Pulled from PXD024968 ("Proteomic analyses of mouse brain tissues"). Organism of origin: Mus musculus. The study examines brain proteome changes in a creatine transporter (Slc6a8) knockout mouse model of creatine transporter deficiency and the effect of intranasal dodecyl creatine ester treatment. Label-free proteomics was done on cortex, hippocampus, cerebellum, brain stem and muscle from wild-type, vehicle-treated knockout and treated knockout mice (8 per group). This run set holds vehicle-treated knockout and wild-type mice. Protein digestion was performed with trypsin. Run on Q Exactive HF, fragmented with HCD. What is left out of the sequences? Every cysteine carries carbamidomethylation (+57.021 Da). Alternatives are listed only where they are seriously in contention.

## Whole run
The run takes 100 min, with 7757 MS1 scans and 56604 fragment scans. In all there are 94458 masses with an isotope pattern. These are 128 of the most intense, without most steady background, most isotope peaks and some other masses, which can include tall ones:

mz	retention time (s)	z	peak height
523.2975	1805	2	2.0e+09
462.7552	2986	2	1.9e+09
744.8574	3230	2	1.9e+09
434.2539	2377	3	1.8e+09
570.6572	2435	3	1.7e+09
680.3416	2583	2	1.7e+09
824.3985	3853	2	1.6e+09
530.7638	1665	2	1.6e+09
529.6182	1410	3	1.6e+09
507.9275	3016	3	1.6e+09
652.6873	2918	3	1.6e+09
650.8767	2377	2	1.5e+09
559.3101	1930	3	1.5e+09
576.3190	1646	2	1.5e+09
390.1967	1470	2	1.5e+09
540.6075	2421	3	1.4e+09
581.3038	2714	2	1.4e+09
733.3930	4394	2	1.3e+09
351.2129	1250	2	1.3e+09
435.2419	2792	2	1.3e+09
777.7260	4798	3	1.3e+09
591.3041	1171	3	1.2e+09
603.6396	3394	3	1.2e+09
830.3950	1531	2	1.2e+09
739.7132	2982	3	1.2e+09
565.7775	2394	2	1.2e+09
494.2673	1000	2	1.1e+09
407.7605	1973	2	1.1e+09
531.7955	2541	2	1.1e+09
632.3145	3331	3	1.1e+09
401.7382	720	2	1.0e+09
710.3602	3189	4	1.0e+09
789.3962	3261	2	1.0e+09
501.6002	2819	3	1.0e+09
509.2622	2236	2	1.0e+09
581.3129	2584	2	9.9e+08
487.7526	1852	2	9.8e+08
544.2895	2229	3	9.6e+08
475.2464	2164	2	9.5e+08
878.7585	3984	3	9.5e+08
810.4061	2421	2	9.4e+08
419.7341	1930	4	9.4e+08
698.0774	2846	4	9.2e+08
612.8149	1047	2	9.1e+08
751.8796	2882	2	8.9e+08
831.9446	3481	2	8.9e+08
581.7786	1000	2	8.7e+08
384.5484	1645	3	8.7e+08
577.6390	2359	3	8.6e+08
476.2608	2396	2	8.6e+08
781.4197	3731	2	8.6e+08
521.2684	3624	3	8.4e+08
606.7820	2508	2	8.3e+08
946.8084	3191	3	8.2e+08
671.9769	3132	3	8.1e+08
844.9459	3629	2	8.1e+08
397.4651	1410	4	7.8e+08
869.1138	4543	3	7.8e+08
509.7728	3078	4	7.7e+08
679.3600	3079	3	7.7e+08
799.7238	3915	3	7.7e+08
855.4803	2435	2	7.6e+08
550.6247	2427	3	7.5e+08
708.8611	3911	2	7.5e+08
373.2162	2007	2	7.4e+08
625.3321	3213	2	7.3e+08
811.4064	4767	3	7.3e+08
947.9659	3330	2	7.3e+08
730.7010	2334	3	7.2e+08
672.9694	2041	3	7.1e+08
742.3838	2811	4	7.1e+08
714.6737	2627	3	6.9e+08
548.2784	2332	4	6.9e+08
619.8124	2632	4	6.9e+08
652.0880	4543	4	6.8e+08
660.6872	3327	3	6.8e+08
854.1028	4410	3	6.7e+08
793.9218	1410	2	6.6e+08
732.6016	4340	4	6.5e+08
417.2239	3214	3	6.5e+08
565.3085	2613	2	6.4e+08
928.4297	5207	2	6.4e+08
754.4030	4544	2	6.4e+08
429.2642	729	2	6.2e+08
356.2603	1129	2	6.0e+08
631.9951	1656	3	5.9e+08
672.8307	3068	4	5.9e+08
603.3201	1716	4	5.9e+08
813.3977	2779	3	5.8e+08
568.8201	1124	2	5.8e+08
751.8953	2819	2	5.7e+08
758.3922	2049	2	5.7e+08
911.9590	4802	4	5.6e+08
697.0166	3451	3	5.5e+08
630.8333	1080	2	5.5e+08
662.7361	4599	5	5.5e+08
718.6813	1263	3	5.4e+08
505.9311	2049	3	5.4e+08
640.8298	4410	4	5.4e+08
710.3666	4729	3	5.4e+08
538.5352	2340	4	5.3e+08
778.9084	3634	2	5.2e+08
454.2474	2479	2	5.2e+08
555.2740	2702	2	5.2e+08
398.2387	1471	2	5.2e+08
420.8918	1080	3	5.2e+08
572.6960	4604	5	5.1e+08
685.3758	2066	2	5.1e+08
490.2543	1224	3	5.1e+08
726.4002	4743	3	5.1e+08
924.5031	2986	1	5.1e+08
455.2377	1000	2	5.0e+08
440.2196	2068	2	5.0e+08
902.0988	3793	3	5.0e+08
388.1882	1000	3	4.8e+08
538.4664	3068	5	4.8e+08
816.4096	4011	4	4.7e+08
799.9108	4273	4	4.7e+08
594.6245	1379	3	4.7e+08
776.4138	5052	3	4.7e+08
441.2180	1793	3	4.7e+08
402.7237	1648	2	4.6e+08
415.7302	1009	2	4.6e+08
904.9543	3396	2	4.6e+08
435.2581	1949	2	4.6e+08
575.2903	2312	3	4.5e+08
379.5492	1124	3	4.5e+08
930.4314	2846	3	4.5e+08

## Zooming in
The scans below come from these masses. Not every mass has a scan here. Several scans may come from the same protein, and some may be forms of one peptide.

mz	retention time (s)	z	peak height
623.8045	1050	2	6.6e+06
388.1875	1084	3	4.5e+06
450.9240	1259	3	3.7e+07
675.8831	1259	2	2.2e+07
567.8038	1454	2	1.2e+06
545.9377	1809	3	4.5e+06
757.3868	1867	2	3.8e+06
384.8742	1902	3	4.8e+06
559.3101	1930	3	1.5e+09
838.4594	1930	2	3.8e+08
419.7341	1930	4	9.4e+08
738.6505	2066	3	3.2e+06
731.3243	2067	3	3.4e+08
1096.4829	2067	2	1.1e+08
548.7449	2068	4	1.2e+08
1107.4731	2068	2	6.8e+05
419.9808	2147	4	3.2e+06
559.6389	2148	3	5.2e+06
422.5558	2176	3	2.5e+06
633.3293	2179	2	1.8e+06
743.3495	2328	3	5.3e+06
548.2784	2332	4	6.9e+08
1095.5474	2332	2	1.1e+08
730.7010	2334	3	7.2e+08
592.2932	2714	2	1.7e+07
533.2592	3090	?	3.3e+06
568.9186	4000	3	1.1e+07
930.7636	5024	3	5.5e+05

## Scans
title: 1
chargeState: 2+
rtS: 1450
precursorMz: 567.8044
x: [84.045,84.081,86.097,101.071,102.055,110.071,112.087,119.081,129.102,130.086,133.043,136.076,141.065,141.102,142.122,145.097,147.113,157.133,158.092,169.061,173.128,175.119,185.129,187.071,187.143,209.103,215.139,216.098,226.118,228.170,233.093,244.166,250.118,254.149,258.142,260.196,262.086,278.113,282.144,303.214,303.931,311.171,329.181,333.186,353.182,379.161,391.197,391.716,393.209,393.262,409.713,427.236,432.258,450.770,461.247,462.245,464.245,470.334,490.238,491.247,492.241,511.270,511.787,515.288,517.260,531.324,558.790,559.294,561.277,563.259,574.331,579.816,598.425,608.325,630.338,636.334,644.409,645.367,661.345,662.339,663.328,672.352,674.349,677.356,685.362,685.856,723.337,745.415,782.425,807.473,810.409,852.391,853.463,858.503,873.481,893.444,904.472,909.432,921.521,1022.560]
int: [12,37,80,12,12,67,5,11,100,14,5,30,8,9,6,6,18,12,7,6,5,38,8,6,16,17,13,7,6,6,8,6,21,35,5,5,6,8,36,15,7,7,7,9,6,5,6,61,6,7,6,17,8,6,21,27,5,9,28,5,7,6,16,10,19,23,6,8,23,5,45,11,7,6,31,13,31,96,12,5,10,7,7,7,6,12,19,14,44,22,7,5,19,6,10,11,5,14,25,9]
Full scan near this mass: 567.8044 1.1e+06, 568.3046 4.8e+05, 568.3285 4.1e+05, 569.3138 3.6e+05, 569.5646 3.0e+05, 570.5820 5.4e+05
Interpreted peaks: 175.119 y1, 333.186 y3, 461.247 y4, 574.331 y5, 645.367 y6, 782.425 y7, 391.716 y7++, 853.463 y8, 427.236 y8++, 169.061 b2, 282.144 b3, 353.182 b4, 490.238 b5, 561.277 b6, 158.092 y1-NH3, 141.065 a2, 254.149 a3, 462.245 a5, 559.294 precursor-NH3++, 157.133 AL-CO internal, 185.129 AL internal, 209.103 AH internal, 216.098 QS internal, 311.171 LQS-H2O internal, 329.181 LQS internal, 84.045 immonium Q-NH3, 86.097 immonium L/I, 101.071 immonium Q, 110.071 immonium H, 112.087 immonium R-NH3
Top hit: N[Ammonia-loss]ALAHALQSAR
Estimated confidence: medium
Protein: Myosin-4 (Myh4, Q5SX39) (or a close relative), if the peptide is right

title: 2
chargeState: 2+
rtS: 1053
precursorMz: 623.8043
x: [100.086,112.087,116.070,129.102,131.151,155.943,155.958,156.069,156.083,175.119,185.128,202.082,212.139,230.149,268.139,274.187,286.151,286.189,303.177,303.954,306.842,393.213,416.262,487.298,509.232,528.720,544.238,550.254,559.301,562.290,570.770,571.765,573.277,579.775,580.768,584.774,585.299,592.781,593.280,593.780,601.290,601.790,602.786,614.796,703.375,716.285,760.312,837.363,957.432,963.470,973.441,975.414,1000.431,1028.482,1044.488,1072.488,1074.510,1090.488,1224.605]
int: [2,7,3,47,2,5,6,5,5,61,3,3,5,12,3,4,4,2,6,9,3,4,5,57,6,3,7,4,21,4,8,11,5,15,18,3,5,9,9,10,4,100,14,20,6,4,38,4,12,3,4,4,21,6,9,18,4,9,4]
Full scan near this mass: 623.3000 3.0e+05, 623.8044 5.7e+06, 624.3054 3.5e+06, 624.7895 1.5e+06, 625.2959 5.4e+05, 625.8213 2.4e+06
Interpreted peaks: 175.119 y1, 303.177 y2, 416.262 y3, 487.298 y4, 703.375 y6, 509.232 y8++, 573.277 y9++, 230.149 b2, 393.213 b3, 544.238 b4, 760.312 b6, 1072.488 b9, 286.151 y2-NH3, 585.299 y5-NH3, 837.363 y7-NH3, 1000.431 y8-NH3, 212.139 b2-H2O, 614.796 precursor-H2O++, 185.128 AI internal, 112.087 immonium R-NH3
Top hit: TKYETDAIQR and a sodium ion in place of a proton (+21.982 Da), position not fixed by the fragments
Estimated confidence: fairly high
Protein: Myosin-4 (Myh4, Q5SX39) (or a close relative)

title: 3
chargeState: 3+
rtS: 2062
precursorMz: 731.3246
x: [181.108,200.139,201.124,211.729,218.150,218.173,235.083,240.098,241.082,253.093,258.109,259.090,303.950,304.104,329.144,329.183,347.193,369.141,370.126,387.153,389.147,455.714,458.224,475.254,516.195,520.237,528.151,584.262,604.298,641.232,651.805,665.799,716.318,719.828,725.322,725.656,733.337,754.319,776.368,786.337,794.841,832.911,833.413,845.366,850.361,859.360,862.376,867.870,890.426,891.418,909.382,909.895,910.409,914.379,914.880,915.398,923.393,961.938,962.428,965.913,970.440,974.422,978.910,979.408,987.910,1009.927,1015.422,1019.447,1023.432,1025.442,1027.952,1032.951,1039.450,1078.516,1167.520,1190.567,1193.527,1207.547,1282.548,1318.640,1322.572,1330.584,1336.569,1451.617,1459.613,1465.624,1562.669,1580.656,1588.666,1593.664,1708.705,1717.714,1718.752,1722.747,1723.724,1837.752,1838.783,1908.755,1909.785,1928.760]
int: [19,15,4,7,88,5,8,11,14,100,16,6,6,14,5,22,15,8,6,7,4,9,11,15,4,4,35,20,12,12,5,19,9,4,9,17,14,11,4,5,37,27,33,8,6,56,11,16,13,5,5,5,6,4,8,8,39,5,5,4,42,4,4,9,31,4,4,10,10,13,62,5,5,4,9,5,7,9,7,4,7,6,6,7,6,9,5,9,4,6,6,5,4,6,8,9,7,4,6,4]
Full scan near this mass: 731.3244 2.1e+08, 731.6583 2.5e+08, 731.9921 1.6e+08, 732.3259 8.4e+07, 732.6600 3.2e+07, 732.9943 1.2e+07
Interpreted peaks: 218.150 y2, 347.193 y3, 475.254 y4, 604.298 y5, 733.337 y6, 862.376 y7, 1025.442 y8, 1282.548 y10, 719.828 y11++, 776.368 y12++, 832.911 y13++, 890.426 y14++, 970.440 y15++, 1027.952 y16++, 253.093 b2, 528.151 b4, 641.232 b5, 754.319 b6, 455.714 b7++, 520.237 b8++, 1167.520 b9, 584.262 b9++, 1330.584 b10, 665.799 b10++, 1459.613 b11, 1588.666 b12, 794.841 b12++, 1717.714 b13, 859.360 b13++, 923.393 b14++, 987.910 b15++, 1023.432 b16++, 200.139 y2-H2O, 201.124 y2-NH3, 329.183 y3-H2O, 458.224 y4-NH3, 716.318 y6-NH3, 1019.447 y16-NH3++, 235.083 b2-H2O, 850.361 b13-H2O++, 914.379 b14-H2O++, 914.880 b14-NH3++, 978.910 b15-H2O++, 979.408 b15-NH3++, 725.322 precursor-H2O+++, 725.656 precursor-NH3+++, 240.098 EQ-H2O internal, 258.109 EQ internal, 329.144 QEA internal, 369.141 EEQ-H2O internal, 387.153 EEQ internal, 389.147 CDL internal, 516.195 EEEQ internal, 833.413 y13++ isotope
Top hit: HDCDLLREQYEEEQEAK
Estimated confidence: high
Protein: Myosin-4 (Myh4, Q5SX39) (or a close relative)

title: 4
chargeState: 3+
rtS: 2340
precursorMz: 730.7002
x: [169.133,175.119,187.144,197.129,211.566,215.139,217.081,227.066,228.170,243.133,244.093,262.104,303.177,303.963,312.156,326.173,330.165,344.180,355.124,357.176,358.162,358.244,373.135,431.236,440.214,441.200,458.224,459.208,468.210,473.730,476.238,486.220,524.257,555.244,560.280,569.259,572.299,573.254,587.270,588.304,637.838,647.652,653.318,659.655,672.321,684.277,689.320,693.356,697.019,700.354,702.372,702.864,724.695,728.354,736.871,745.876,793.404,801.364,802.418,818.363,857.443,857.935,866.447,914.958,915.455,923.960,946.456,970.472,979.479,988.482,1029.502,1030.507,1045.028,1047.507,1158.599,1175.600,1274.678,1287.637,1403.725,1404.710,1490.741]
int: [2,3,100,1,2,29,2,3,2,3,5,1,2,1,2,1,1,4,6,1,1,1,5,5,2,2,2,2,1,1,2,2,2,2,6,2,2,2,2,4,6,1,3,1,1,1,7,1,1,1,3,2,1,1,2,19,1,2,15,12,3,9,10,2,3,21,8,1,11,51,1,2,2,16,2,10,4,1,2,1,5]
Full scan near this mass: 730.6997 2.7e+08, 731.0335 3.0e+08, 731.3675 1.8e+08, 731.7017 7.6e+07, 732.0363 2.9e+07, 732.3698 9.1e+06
Interpreted peaks: 175.119 y1, 303.177 y2, 431.236 y3, 560.280 y4, 689.320 y5, 818.363 y6, 946.456 y7, 473.730 y7++, 1047.507 y8, 524.257 y8++, 1175.600 y9, 588.304 y9++, 1274.678 y10, 637.838 y10++, 1403.725 y11, 1490.741 y12, 745.876 y12++, 802.418 y13++, 866.447 y14++, 923.960 y15++, 988.482 y16++, 1045.028 y17++, 697.019 y17+++, 215.139 b2, 344.180 b3, 459.208 b4, 587.270 b5, 700.354 b6, 572.299 b10++, 1029.502 y8-H2O, 693.356 y11-H2O++, 736.871 y12-H2O++, 793.404 y13-H2O++, 857.443 y14-H2O++, 857.935 y14-NH3++, 914.958 y15-H2O++, 915.455 y15-NH3++, 979.479 y16-H2O++, 197.129 b2-H2O, 326.173 b3-H2O, 441.200 b4-H2O, 569.259 b5-H2O, 187.144 a2, 724.695 precursor-H2O+++, 217.081 SE internal, 228.170 VK internal, 243.133 LE internal, 244.093 DQ internal, 312.156 LSE-H2O internal, 330.165 LSE internal, 355.124 EDQ-H2O internal, 357.176 DQL internal, 358.162 LED internal, 358.244 KTK internal, 373.135 EDQ internal, 458.224 QLSE internal, 486.220 LEDQ internal
Top hit: TLEDQLSEVKTKEEEQQR
Estimated confidence: high
Protein: Myosin-4 (Myh4, Q5SX39)

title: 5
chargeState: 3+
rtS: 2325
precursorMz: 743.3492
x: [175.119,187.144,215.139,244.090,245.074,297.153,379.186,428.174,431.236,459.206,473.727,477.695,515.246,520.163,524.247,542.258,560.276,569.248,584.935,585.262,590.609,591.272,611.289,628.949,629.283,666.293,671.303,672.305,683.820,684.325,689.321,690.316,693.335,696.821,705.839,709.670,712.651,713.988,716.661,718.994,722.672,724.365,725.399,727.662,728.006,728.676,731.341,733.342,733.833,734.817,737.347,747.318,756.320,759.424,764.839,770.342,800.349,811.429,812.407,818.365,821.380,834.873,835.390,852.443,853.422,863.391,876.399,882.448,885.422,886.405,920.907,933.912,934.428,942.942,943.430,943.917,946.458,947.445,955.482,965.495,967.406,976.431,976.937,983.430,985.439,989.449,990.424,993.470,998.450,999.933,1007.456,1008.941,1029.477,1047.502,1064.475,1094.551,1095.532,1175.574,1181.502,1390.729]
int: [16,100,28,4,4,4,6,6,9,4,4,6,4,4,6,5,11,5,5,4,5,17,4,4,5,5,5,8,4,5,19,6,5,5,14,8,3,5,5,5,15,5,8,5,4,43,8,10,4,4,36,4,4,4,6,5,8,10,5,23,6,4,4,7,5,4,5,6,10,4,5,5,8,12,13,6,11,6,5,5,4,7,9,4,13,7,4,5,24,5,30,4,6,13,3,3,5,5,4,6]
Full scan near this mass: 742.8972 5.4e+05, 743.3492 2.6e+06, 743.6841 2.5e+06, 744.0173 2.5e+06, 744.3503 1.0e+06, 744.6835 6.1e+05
Compared with scan 4, the neutral mass is about 37.95 Da heavier. Shared peaks include scan 4's y3, y4, y5, y6, y7, y7++, y8 and y8++. Moved by the same mass, divided by the ion's charge: that scan's b10++ to 591.272, y12++ to 764.839, y13++ to 821.380, y14++ to 885.422, y15++ to 942.942.
Interpreted peaks: 175.119 y1, 431.236 y3, 560.276 y4, 689.321 y5, 818.365 y6, 946.458 y7, 473.727 y7++, 1047.502 y8, 524.247 y8++, 764.839 y12++, 821.380 y13++, 885.422 y14++, 942.942 y15++, 1007.456 y16++, 709.670 y17+++, 215.139 b2, 459.206 b4, 591.272 b10++, 705.839 b12++, 834.873 b14++, 542.258 y4-H2O, 671.303 y5-H2O, 672.305 y5-NH3, 800.349 y6-H2O, 1029.477 y8-H2O, 515.246 y8-H2O++, 876.399 y14-H2O++, 933.912 y15-H2O++, 934.428 y15-NH3++, 998.450 y16-H2O++, 569.248 b5-H2O, 770.342 b7-NH3, 187.144 a2, 737.347 precursor-H2O+++, 244.090 DQ internal, 245.074 ED internal
Top hit: TLEDQLSEVKTKEEEQQR with a calcium ion in place of two protons (+37.947 Da); the site is not settled
Estimated confidence: fairly high
Protein: Myosin-4 (Myh4, Q5SX39)

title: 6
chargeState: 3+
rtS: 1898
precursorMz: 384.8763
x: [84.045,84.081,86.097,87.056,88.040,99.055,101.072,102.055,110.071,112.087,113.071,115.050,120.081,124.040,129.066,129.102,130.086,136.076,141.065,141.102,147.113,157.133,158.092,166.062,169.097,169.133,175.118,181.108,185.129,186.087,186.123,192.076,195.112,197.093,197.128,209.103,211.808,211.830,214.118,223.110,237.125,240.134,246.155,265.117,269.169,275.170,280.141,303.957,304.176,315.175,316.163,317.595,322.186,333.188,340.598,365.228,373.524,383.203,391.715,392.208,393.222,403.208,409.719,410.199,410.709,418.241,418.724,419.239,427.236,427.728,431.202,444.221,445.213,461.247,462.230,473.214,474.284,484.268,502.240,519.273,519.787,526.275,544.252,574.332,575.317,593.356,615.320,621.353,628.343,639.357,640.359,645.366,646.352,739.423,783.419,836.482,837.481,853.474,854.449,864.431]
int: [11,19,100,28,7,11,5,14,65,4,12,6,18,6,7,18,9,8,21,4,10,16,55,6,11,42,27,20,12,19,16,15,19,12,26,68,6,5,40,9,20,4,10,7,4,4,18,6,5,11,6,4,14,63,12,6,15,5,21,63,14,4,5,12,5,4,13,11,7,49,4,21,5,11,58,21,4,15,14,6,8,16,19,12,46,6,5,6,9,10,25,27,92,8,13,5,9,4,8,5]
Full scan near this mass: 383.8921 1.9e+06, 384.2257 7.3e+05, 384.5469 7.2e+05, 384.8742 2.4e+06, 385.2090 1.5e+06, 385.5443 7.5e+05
Interpreted peaks: 175.118 y1, 246.155 y2, 333.188 y3, 462.230 y4, 575.317 y5, 646.352 y6, 783.419 y7, 392.208 y7++, 854.449 y8, 427.728 y8++, 484.268 y9++, 519.787 y10++, 186.087 b2, 315.175 y3-H2O, 316.163 y3-NH3, 444.221 y4-H2O, 628.343 y6-H2O, 383.203 y7-H2O++, 418.724 y8-H2O++, 87.056 a1, 158.092 a2, 157.133 AL-CO internal, 181.108 AH-CO internal, 185.129 AL internal, 209.103 AH internal, 280.141 AHA internal, 322.186 LAH internal, 393.222 ALAH internal, 86.097 immonium L/I, 110.071 immonium H, 112.087 immonium R-NH3
Top hit: NALAHALQ[Deamidated]SAR
Estimated confidence: high
Protein: Myosin-4 (Myh4, Q5SX39) (or a close relative)

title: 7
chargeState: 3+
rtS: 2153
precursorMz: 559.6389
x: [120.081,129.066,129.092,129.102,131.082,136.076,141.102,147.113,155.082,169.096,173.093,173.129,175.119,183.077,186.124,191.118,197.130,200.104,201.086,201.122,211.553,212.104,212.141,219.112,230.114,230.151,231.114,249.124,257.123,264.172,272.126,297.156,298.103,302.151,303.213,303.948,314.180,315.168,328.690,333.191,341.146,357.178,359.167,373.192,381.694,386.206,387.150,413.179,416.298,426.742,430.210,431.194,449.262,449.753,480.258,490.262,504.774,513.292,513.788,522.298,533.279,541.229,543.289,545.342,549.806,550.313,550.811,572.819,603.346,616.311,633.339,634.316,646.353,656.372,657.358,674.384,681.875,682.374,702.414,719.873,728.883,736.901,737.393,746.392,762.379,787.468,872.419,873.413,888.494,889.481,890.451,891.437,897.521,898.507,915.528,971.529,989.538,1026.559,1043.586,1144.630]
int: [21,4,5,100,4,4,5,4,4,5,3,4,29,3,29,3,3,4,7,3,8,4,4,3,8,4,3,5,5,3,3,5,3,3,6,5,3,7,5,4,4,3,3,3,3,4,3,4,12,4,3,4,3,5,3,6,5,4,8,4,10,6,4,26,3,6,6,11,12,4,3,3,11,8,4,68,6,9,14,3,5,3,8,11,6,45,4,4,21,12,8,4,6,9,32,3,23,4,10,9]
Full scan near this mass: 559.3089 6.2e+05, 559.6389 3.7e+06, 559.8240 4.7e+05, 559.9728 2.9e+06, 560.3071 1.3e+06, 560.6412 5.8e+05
Interpreted peaks: 175.119 y1, 303.213 y2, 416.298 y3, 545.342 y4, 674.384 y5, 787.468 y6, 915.528 y7, 1043.586 y8, 522.298 y8++, 1144.630 y9, 572.819 y9++, 646.353 y10++, 681.875 y11++, 746.392 y12++, 186.124 b2, 315.168 b3, 386.206 b4, 533.279 b5, 634.316 b6, 762.379 b7, 381.694 b7++, 890.451 b8, 264.172 y4-H2O++, 656.372 y5-H2O, 657.358 y5-NH3, 328.690 y5-H2O++, 897.521 y7-H2O, 898.507 y7-NH3, 449.262 y7-H2O++, 449.753 y7-NH3++, 1026.559 y8-NH3, 513.292 y8-H2O++, 513.788 y8-NH3++, 737.393 y12-H2O++, 169.096 b2-NH3, 297.156 b3-H2O, 616.311 b6-H2O, 872.419 b8-H2O, 873.413 b8-NH3, 173.093 Q[Deamidated]A-CO internal, 191.118 AF-CO internal, 201.086 Q[Deamidated]A internal, 212.104 TQ-H2O internal, 219.112 AF internal, 230.114 TQ internal, 231.114 FT-H2O internal, 249.124 FT internal, 257.123 QQ internal, 120.081 immonium F, 682.374 y11++ isotope
Top hit: GKQ[Deamidated]AFTQQIEELKR
Estimated confidence: high
Protein: Myosin-4 (Myh4, Q5SX39) (or a close relative)

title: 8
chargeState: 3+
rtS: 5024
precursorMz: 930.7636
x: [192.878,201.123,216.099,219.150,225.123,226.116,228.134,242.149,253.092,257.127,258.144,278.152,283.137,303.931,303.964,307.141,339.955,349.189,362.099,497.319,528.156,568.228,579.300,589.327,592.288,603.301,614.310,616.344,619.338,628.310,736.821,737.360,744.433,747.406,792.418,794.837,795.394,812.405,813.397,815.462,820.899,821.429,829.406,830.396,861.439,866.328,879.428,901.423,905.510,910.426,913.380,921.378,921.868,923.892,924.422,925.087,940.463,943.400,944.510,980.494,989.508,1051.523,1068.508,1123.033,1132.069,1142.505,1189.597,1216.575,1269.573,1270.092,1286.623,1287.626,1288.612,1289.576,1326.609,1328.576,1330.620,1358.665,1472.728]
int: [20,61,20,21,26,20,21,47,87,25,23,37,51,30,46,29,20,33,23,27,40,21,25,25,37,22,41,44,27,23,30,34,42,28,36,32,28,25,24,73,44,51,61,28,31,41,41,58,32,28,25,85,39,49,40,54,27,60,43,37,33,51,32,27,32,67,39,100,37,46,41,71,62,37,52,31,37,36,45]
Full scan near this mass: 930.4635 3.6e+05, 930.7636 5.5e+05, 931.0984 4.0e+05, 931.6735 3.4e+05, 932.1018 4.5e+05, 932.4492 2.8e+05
Interpreted peaks: 616.344 y5, 744.433 y6, 815.462 y7, 944.510 y8, 1326.609 y21++, 253.092 b2, 528.156 b4, 910.426 b7, 794.837 b12++, 924.422 precursor-H2O+++
Top hit: HDCDLLREQYEEEQEAKAELQR as its M+1 isotope
Estimated confidence: low
Other contenders: HDCDLLREQYEEEQ[Deamidated]EAKAELQR (very low)
Either deamidation, or the instrument picked a heavier isotope.
Protein: Myosin-4 (Myh4, Q5SX39) (or a close relative)

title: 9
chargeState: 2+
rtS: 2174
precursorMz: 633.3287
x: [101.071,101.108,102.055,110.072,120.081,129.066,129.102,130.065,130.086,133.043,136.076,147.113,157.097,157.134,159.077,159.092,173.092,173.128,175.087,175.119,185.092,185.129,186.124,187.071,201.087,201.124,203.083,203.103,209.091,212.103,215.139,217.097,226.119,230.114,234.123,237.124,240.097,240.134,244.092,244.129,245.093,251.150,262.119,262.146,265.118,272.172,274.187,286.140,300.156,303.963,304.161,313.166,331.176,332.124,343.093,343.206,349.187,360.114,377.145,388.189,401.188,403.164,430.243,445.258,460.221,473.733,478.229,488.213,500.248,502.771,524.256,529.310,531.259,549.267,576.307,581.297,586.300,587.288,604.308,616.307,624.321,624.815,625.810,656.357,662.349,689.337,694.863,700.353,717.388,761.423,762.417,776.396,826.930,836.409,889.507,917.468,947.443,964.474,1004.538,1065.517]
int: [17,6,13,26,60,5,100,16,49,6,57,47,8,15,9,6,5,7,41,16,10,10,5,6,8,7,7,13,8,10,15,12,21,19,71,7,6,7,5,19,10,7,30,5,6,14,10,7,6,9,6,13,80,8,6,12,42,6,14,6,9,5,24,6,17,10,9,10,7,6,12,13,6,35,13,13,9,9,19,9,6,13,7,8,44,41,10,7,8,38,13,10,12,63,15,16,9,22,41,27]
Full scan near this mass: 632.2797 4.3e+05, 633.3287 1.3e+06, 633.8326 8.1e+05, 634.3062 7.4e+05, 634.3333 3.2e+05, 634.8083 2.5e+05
Interpreted peaks: 147.113 y1, 349.187 y2, 478.229 y3, 549.267 y4, 662.349 y5, 761.423 y6, 889.507 y7, 445.258 y7++, 1004.538 y8, 502.771 y8++, 576.307 y9++, 262.119 b2, 377.145 b3, 604.308 b5, 717.388 b6, 917.468 b8, 129.102 y1-H2O, 130.086 y1-NH3, 331.176 y2-H2O, 460.221 y3-H2O, 531.259 y4-H2O, 245.093 b2-NH3, 360.114 b3-NH3, 488.213 b4-NH3, 586.300 b5-H2O, 587.288 b5-NH3, 234.123 a2, 624.321 precursor-H2O++, 624.815 precursor-NH3++, 403.164 AEW[Oxidation] internal, 101.108 immonium K, 102.055 immonium E, 120.081 immonium F, 159.092 immonium W
Top hit: NFDKVLAEW[Oxidation]K
Estimated confidence: fairly high
Protein: Myosin-4 (Myh4, Q5SX39) (or a close relative)

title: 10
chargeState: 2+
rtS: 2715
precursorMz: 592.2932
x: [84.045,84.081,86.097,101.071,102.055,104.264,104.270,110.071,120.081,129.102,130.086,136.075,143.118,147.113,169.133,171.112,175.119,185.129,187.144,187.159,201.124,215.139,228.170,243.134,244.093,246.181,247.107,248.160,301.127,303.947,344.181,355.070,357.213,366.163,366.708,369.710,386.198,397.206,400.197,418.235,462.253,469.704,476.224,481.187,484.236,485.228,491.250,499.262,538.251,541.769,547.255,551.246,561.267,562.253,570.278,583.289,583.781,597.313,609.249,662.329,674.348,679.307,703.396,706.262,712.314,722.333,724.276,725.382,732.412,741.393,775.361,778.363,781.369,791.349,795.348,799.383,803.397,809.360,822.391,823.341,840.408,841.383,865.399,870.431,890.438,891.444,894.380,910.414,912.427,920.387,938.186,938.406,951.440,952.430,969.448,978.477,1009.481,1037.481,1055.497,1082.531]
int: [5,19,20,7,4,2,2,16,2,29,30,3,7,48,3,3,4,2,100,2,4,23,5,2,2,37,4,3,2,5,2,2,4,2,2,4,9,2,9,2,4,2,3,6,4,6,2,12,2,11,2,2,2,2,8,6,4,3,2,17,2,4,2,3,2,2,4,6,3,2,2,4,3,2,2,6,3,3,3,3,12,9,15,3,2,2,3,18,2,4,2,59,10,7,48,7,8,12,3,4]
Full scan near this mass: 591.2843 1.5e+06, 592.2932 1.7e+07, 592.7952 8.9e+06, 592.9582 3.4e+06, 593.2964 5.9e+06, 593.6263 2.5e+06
Relative to scan 4, the neutral mass is about 1006.51 Da lighter. The peaks in common include scan 4's b2 and b3. Shifted by that mass, divided by the ion's charge: that scan's y16++ to 485.228 (y8++ here), y17++ to 541.769 (y9++ here).
Interpreted peaks: 147.113 y1, 246.181 y2, 462.253 y4, 703.396 y6, 840.408 y7, 969.448 y8, 485.228 y8++, 1082.531 y9, 541.769 y9++, 215.139 b2, 344.181 b3, 481.187 b4, 609.249 b5, 722.333 b6, 809.360 b7, 938.406 b8, 1037.481 b9, 129.102 y1-H2O, 130.086 y1-NH3, 228.170 y2-H2O, 357.213 y3-H2O, 822.391 y7-H2O, 951.440 y8-H2O, 952.430 y8-NH3, 476.224 y8-H2O++, 791.349 b7-H2O, 920.387 b8-H2O, 187.144 a2, 781.369 a7, 910.414 a8, 1009.481 a9, 583.289 precursor-H2O++, 583.781 precursor-NH3++, 201.124 LS internal, 243.134 LE internal, 84.045 immonium E-H2O, 84.081 immonium K-NH3, 86.097 immonium L/I, 101.071 immonium Q, 102.055 immonium E
Top hit: TLEDQLSEVK with a sodium ion in place of a proton (+21.982 Da) (unlocalised)
Estimated confidence: fairly high
Protein: Myosin-4 (Myh4, Q5SX39)

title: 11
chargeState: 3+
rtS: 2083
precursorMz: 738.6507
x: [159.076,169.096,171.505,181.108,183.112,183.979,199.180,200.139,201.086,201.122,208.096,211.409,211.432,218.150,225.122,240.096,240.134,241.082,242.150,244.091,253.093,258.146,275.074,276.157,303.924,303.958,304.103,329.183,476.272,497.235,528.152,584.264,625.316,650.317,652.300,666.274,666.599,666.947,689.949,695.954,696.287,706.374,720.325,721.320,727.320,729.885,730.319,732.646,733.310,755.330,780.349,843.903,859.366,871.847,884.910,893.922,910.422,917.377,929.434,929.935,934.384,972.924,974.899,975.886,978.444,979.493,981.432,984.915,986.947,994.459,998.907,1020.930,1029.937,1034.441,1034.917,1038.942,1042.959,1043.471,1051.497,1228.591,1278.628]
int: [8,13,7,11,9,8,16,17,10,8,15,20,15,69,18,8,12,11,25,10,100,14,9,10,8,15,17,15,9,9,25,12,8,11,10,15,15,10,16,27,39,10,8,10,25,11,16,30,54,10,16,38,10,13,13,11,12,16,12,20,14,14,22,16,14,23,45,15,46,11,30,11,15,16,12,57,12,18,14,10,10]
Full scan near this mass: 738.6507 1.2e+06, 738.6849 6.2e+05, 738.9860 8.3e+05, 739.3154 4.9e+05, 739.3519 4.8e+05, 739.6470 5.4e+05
Relative to scan 3, this peptide measures about 21.98 Da heavier. Recurring here: that scan's b2, b4, b9++, b13++ and y2. Moved by the same mass, divided by the ion's charge: scan 3's b15++ to 998.907, y4 to 497.235, y13++ to 843.903, y15++ to 981.432, y16++ to 1038.942.
Interpreted peaks: 218.150 y2, 497.235 y4, 843.903 y13++, 981.432 y15++, 1038.942 y16++, 253.093 b2, 528.152 b4, 910.422 b7, 584.264 b9++, 730.319 b11++, 859.366 b13++, 998.907 b15++, 200.139 y2-H2O, 201.122 y2-NH3, 972.924 y15-NH3++, 1029.937 y16-H2O++, 721.320 b11-H2O++, 732.646 precursor-H2O+++
Top hit: HDCDLLREQYEEEQEAK + a sodium ion in place of a proton (+21.982 Da) (site open)
Estimated confidence: fairly high
Protein: Myosin-4 (Myh4, Q5SX39) (or a close relative)

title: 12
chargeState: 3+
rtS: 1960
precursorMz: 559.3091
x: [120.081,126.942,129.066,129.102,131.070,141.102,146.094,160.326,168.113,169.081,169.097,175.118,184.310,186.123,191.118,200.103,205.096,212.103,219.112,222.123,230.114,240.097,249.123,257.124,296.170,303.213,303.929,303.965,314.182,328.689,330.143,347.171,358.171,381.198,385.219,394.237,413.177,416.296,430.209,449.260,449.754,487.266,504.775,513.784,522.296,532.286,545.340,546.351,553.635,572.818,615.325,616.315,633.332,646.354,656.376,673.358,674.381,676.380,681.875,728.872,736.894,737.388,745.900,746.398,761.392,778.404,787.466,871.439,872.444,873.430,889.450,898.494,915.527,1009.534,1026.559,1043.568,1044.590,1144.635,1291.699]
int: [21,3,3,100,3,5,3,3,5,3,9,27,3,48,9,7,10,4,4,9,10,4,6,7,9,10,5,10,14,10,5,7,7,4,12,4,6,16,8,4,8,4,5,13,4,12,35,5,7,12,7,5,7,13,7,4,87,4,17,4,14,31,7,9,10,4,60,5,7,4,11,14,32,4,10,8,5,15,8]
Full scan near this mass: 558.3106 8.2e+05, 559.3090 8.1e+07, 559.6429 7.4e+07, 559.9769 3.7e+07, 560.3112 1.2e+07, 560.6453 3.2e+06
Against scan 7, the neutral mass is about 0.99 Da lighter. Shared peaks include scan 7's y5, y6, y7, y8++, y9, y9++, y10++ and y11++. Shifted by that mass: scan 7's b3 to 314.182, b4 to 385.219, b5 to 532.286, b6 to 633.332, b7 to 761.392.
Interpreted peaks: 175.118 y1, 303.213 y2, 416.296 y3, 545.340 y4, 674.381 y5, 787.466 y6, 394.237 y6++, 915.527 y7, 522.296 y8++, 1144.635 y9, 572.818 y9++, 1291.699 y10, 646.354 y10++, 681.875 y11++, 745.900 y12++, 186.123 b2, 314.182 b3, 385.219 b4, 532.286 b5, 633.332 b6, 761.392 b7, 381.198 b7++, 889.450 b8, 656.376 y5-H2O, 328.689 y5-H2O++, 898.494 y7-NH3, 449.260 y7-H2O++, 449.754 y7-NH3++, 1026.559 y8-NH3, 513.784 y8-NH3++, 673.358 y11-NH3++, 736.894 y12-H2O++, 737.388 y12-NH3++, 168.113 b2-H2O, 169.097 b2-NH3, 296.170 b3-H2O, 615.325 b6-H2O, 871.439 b8-H2O, 553.635 precursor-NH3+++, 191.118 AF-CO internal, 200.103 QA internal, 212.103 TQ-H2O internal, 219.112 AF internal, 230.114 TQ internal, 249.123 FT internal, 257.124 QQ internal, 347.171 QAF internal, 358.171 TQQ internal, 120.081 immonium F, 746.398 y12++ isotope
Top hit: GKQAFTQQIEELKR
Estimated confidence: high
Protein: Myosin-4 (Myh4, Q5SX39) (or a close relative)

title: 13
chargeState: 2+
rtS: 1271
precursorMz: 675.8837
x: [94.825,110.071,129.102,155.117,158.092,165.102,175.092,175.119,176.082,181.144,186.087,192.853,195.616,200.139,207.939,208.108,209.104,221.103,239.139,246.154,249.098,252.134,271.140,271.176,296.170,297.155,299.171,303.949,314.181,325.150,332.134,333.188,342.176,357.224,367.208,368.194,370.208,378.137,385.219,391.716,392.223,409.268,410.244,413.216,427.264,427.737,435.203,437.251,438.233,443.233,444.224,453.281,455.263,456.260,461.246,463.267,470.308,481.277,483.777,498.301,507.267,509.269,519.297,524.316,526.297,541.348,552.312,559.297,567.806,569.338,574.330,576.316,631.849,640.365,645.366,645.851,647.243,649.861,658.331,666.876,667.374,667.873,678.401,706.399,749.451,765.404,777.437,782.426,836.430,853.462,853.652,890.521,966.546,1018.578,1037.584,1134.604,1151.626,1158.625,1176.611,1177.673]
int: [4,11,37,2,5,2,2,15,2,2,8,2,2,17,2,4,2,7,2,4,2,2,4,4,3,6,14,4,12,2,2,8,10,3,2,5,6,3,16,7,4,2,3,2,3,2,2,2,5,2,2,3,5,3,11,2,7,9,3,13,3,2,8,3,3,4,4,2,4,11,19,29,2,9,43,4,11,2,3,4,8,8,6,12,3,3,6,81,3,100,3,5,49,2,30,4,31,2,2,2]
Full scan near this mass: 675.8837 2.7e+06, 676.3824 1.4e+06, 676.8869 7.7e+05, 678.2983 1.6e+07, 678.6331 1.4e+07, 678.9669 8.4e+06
Against scan 6, the neutral mass is about 198.15 Da heavier. Recurring here: scan 6's y1, y2 and y3.
Interpreted peaks: 175.119 y1, 246.154 y2, 333.188 y3, 461.246 y4, 574.330 y5, 645.366 y6, 782.426 y7, 391.716 y7++, 853.462 y8, 966.546 y9, 483.777 y9++, 1037.584 y10, 519.297 y10++, 1151.626 y11, 576.316 y11++, 640.365 y12++, 200.139 b2, 314.181 b3, 385.219 b4, 498.301 b5, 569.338 b6, 706.399 b7, 777.437 b8, 890.521 b9, 1018.578 b10, 158.092 y1-NH3, 443.233 y4-H2O, 444.224 y4-NH3, 765.404 y7-NH3, 836.430 y8-NH3, 1134.604 y11-NH3, 567.806 y11-NH3++, 631.849 y12-NH3++, 296.170 b3-H2O, 297.155 b3-NH3, 367.208 b4-H2O, 368.194 b4-NH3, 481.277 b5-NH3, 552.312 b6-NH3, 437.251 b9-NH3++, 1158.625 b12-H2O, 357.224 a4, 470.308 a5, 541.348 a6, 678.401 a7, 666.876 precursor-H2O++, 667.374 precursor-NH3++, 186.087 NA internal, 209.104 AH internal, 299.171 NAL internal, 370.208 NALA internal, 427.264 KNAL internal, 110.071 immonium H, 667.873 precursor-NH3++ isotope
Top hit: AKNALAHALQSAR
Estimated confidence: high
Protein: Myosin-4 (Myh4, Q5SX39) (or a close relative)

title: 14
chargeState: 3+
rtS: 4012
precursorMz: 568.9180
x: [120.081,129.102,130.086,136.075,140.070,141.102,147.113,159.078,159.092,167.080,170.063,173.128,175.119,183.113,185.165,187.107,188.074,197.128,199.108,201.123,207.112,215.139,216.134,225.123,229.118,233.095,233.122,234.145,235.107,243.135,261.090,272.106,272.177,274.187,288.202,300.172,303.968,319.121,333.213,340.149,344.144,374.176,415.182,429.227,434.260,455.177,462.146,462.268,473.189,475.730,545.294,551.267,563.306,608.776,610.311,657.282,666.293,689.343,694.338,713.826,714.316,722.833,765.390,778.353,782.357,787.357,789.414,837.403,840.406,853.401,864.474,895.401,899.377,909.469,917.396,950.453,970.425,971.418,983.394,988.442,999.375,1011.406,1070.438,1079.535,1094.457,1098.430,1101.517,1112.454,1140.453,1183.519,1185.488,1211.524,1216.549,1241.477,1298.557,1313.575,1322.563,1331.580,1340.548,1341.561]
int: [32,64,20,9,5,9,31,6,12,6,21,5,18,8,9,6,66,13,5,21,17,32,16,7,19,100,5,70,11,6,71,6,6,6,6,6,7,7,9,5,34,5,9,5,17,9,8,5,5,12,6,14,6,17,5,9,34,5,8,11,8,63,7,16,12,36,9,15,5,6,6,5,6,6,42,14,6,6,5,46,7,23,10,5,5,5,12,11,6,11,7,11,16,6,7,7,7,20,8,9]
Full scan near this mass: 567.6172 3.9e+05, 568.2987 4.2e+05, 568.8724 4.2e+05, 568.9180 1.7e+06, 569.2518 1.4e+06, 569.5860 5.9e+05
Interpreted peaks: none made
Top hit: unknown

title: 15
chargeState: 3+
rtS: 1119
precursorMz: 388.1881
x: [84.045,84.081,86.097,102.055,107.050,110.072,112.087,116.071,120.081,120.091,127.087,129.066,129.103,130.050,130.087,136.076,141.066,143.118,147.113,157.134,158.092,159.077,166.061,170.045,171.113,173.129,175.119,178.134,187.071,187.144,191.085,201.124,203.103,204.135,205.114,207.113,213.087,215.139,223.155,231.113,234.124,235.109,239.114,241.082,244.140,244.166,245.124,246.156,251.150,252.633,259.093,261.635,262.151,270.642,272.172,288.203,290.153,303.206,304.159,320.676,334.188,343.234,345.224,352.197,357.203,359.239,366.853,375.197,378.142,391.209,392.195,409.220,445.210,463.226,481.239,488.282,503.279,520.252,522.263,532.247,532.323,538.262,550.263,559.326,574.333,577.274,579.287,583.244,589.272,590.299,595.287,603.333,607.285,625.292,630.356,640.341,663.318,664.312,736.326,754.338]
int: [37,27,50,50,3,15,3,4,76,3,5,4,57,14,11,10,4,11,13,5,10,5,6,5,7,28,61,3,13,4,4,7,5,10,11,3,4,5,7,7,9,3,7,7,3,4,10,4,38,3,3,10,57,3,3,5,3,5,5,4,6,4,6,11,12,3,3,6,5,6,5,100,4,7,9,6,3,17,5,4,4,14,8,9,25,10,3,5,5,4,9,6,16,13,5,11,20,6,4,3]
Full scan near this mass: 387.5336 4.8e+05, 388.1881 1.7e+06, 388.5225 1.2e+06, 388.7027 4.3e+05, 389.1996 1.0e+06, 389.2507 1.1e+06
Interpreted peaks: 175.119 y1, 262.151 y2, 409.220 y3, 205.114 y3++, 538.262 y4, 595.287 y5, 251.150 b2, 352.197 b3, 481.239 b4, 625.292 b6, 754.338 b7, 158.092 y1-NH3, 244.140 y2-H2O, 245.124 y2-NH3, 391.209 y3-H2O, 392.195 y3-NH3, 520.252 y4-H2O, 577.274 y5-H2O, 664.312 y6-H2O, 334.188 b3-H2O, 463.226 b4-H2O, 550.263 b5-H2O, 607.285 b6-H2O, 736.326 b7-H2O, 223.155 a2, 159.077 GE-CO internal, 187.071 GE internal, 207.113 FS-CO internal, 235.109 FS internal, 239.114 HT internal, 84.045 immonium E-H2O, 86.097 immonium L/I, 102.055 immonium E, 110.072 immonium H, 112.087 immonium R-NH3, 120.081 immonium F
Top hit: LHTESGEFSR
Estimated confidence: high
Protein: Myosin-4 (Myh4, Q5SX39)

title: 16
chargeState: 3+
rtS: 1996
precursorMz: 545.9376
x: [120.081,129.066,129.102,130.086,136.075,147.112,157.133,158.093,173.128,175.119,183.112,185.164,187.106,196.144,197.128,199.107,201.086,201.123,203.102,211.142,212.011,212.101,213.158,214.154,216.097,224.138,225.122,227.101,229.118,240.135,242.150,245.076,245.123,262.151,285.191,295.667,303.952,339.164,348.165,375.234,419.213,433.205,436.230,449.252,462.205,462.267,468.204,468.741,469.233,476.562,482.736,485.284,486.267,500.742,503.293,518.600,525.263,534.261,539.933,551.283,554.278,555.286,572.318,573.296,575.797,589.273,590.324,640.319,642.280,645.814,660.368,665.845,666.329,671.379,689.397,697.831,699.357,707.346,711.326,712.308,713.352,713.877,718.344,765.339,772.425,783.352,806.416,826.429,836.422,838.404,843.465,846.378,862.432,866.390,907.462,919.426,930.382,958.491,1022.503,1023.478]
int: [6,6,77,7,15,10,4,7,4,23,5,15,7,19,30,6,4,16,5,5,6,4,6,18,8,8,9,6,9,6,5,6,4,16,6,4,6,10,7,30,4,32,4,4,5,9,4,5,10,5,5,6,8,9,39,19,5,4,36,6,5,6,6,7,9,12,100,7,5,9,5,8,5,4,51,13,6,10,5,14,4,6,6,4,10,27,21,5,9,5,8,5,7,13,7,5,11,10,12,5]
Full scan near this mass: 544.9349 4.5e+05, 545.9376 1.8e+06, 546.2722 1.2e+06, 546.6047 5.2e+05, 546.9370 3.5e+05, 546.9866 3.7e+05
Interpreted peaks: 175.119 y1, 262.151 y2, 375.234 y3, 503.293 y4, 590.324 y5, 295.667 y5++, 689.397 y6, 836.422 y7, 907.462 y8, 1022.503 y9, 575.797 y10++, 640.319 y11++, 697.831 y12++, 242.150 b2, 158.093 y1-NH3, 245.123 y2-NH3, 485.284 y4-H2O, 486.267 y4-NH3, 572.318 y5-H2O, 573.296 y5-NH3, 671.379 y6-H2O, 772.425 y7-CH4SO, 843.465 y8-CH4SO, 958.491 y9-CH4SO, 224.138 b2-H2O, 225.122 b2-NH3, 339.164 b3-H2O, 468.204 b4-H2O, 711.326 b6-H2O, 712.308 b6-NH3, 783.352 b7-NH3, 930.382 b8-NH3, 214.154 a2, 539.933 precursor-H2O+++, 173.128 LS-CO internal, 183.112 LS-H2O internal, 187.106 VS internal, 201.123 LS internal, 216.097 SQ internal, 229.118 LD internal, 245.076 DE internal, 462.205 KDAM[Oxidation] internal
Top hit: QLDEKDAM[Oxidation]VSQLSR
Estimated confidence: high
Protein: Myosin-4 (Myh4, Q5SX39)

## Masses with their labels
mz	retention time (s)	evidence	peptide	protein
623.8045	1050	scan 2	TKYETDAIQR, carrying a sodium ion in place of a proton (+21.982 Da) at an undetermined site	Myh4 (or a close relative)
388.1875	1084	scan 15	LHTESGEFSR	Myh4
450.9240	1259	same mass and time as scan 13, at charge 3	AKNALAHALQSAR	Myh4 (or a close relative)
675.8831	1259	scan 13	AKNALAHALQSAR	Myh4 (or a close relative)
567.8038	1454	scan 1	N[Ammonia-loss]ALAHALQSAR (uncertain)	Myh4 (or a close relative), if the peptide is right
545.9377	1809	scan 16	QLDEKDAM[Oxidation]VSQLSR	Myh4
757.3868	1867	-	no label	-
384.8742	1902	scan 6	NALAHALQ[Deamidated]SAR	Myh4 (or a close relative)
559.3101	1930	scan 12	GKQAFTQQIEELKR	Myh4 (or a close relative)
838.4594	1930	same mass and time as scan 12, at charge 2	GKQAFTQQIEELKR	Myh4 (or a close relative)
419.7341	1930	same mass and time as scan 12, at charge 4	GKQAFTQQIEELKR	Myh4 (or a close relative)
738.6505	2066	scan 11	HDCDLLREQYEEEQEAK and a sodium ion in place of a proton (+21.982 Da), position not fixed by the fragments	Myh4 (or a close relative)
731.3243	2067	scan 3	HDCDLLREQYEEEQEAK	Myh4 (or a close relative)
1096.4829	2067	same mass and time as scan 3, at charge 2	HDCDLLREQYEEEQEAK	Myh4 (or a close relative)
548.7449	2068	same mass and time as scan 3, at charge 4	HDCDLLREQYEEEQEAK	Myh4 (or a close relative)
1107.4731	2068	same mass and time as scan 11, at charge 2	HDCDLLREQYEEEQEAK, carrying a sodium ion in place of a proton (+21.982 Da) at an undetermined site	Myh4 (or a close relative)
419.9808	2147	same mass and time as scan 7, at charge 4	GKQ[Deamidated]AFTQQIEELKR	Myh4 (or a close relative)
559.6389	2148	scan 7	GKQ[Deamidated]AFTQQIEELKR	Myh4 (or a close relative)
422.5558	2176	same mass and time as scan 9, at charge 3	NFDKVLAEW[Oxidation]K	Myh4 (or a close relative)
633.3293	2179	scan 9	NFDKVLAEW[Oxidation]K	Myh4 (or a close relative)
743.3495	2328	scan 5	TLEDQLSEVKTKEEEQQR + a calcium ion in place of two protons (+37.947 Da) (site open)	Myh4
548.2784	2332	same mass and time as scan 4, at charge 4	TLEDQLSEVKTKEEEQQR	Myh4
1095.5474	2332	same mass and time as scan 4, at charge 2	TLEDQLSEVKTKEEEQQR	Myh4
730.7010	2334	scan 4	TLEDQLSEVKTKEEEQQR	Myh4
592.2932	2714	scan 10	TLEDQLSEVK, carrying a sodium ion in place of a proton (+21.982 Da) at an undetermined site	Myh4
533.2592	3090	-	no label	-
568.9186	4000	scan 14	no label	-
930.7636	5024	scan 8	HDCDLLREQYEEEQEAKAELQR as its M+1 isotope (uncertain)	Myh4 (or a close relative)

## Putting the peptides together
- Scans 2, 3, 4, 5, 6, 7, 8, 9, 10, 11, 12, 13, 15 and 16: 11 peptides of Myosin-4 (Myh4, Q5SX39). These scans cover residues 1255-1272, 1284-1321, 1329-1363, 1377-1386 and 1452-1461 of its 1939 residues. 7 of the peptides could also come from a close relative. Scan 1 may belong here too.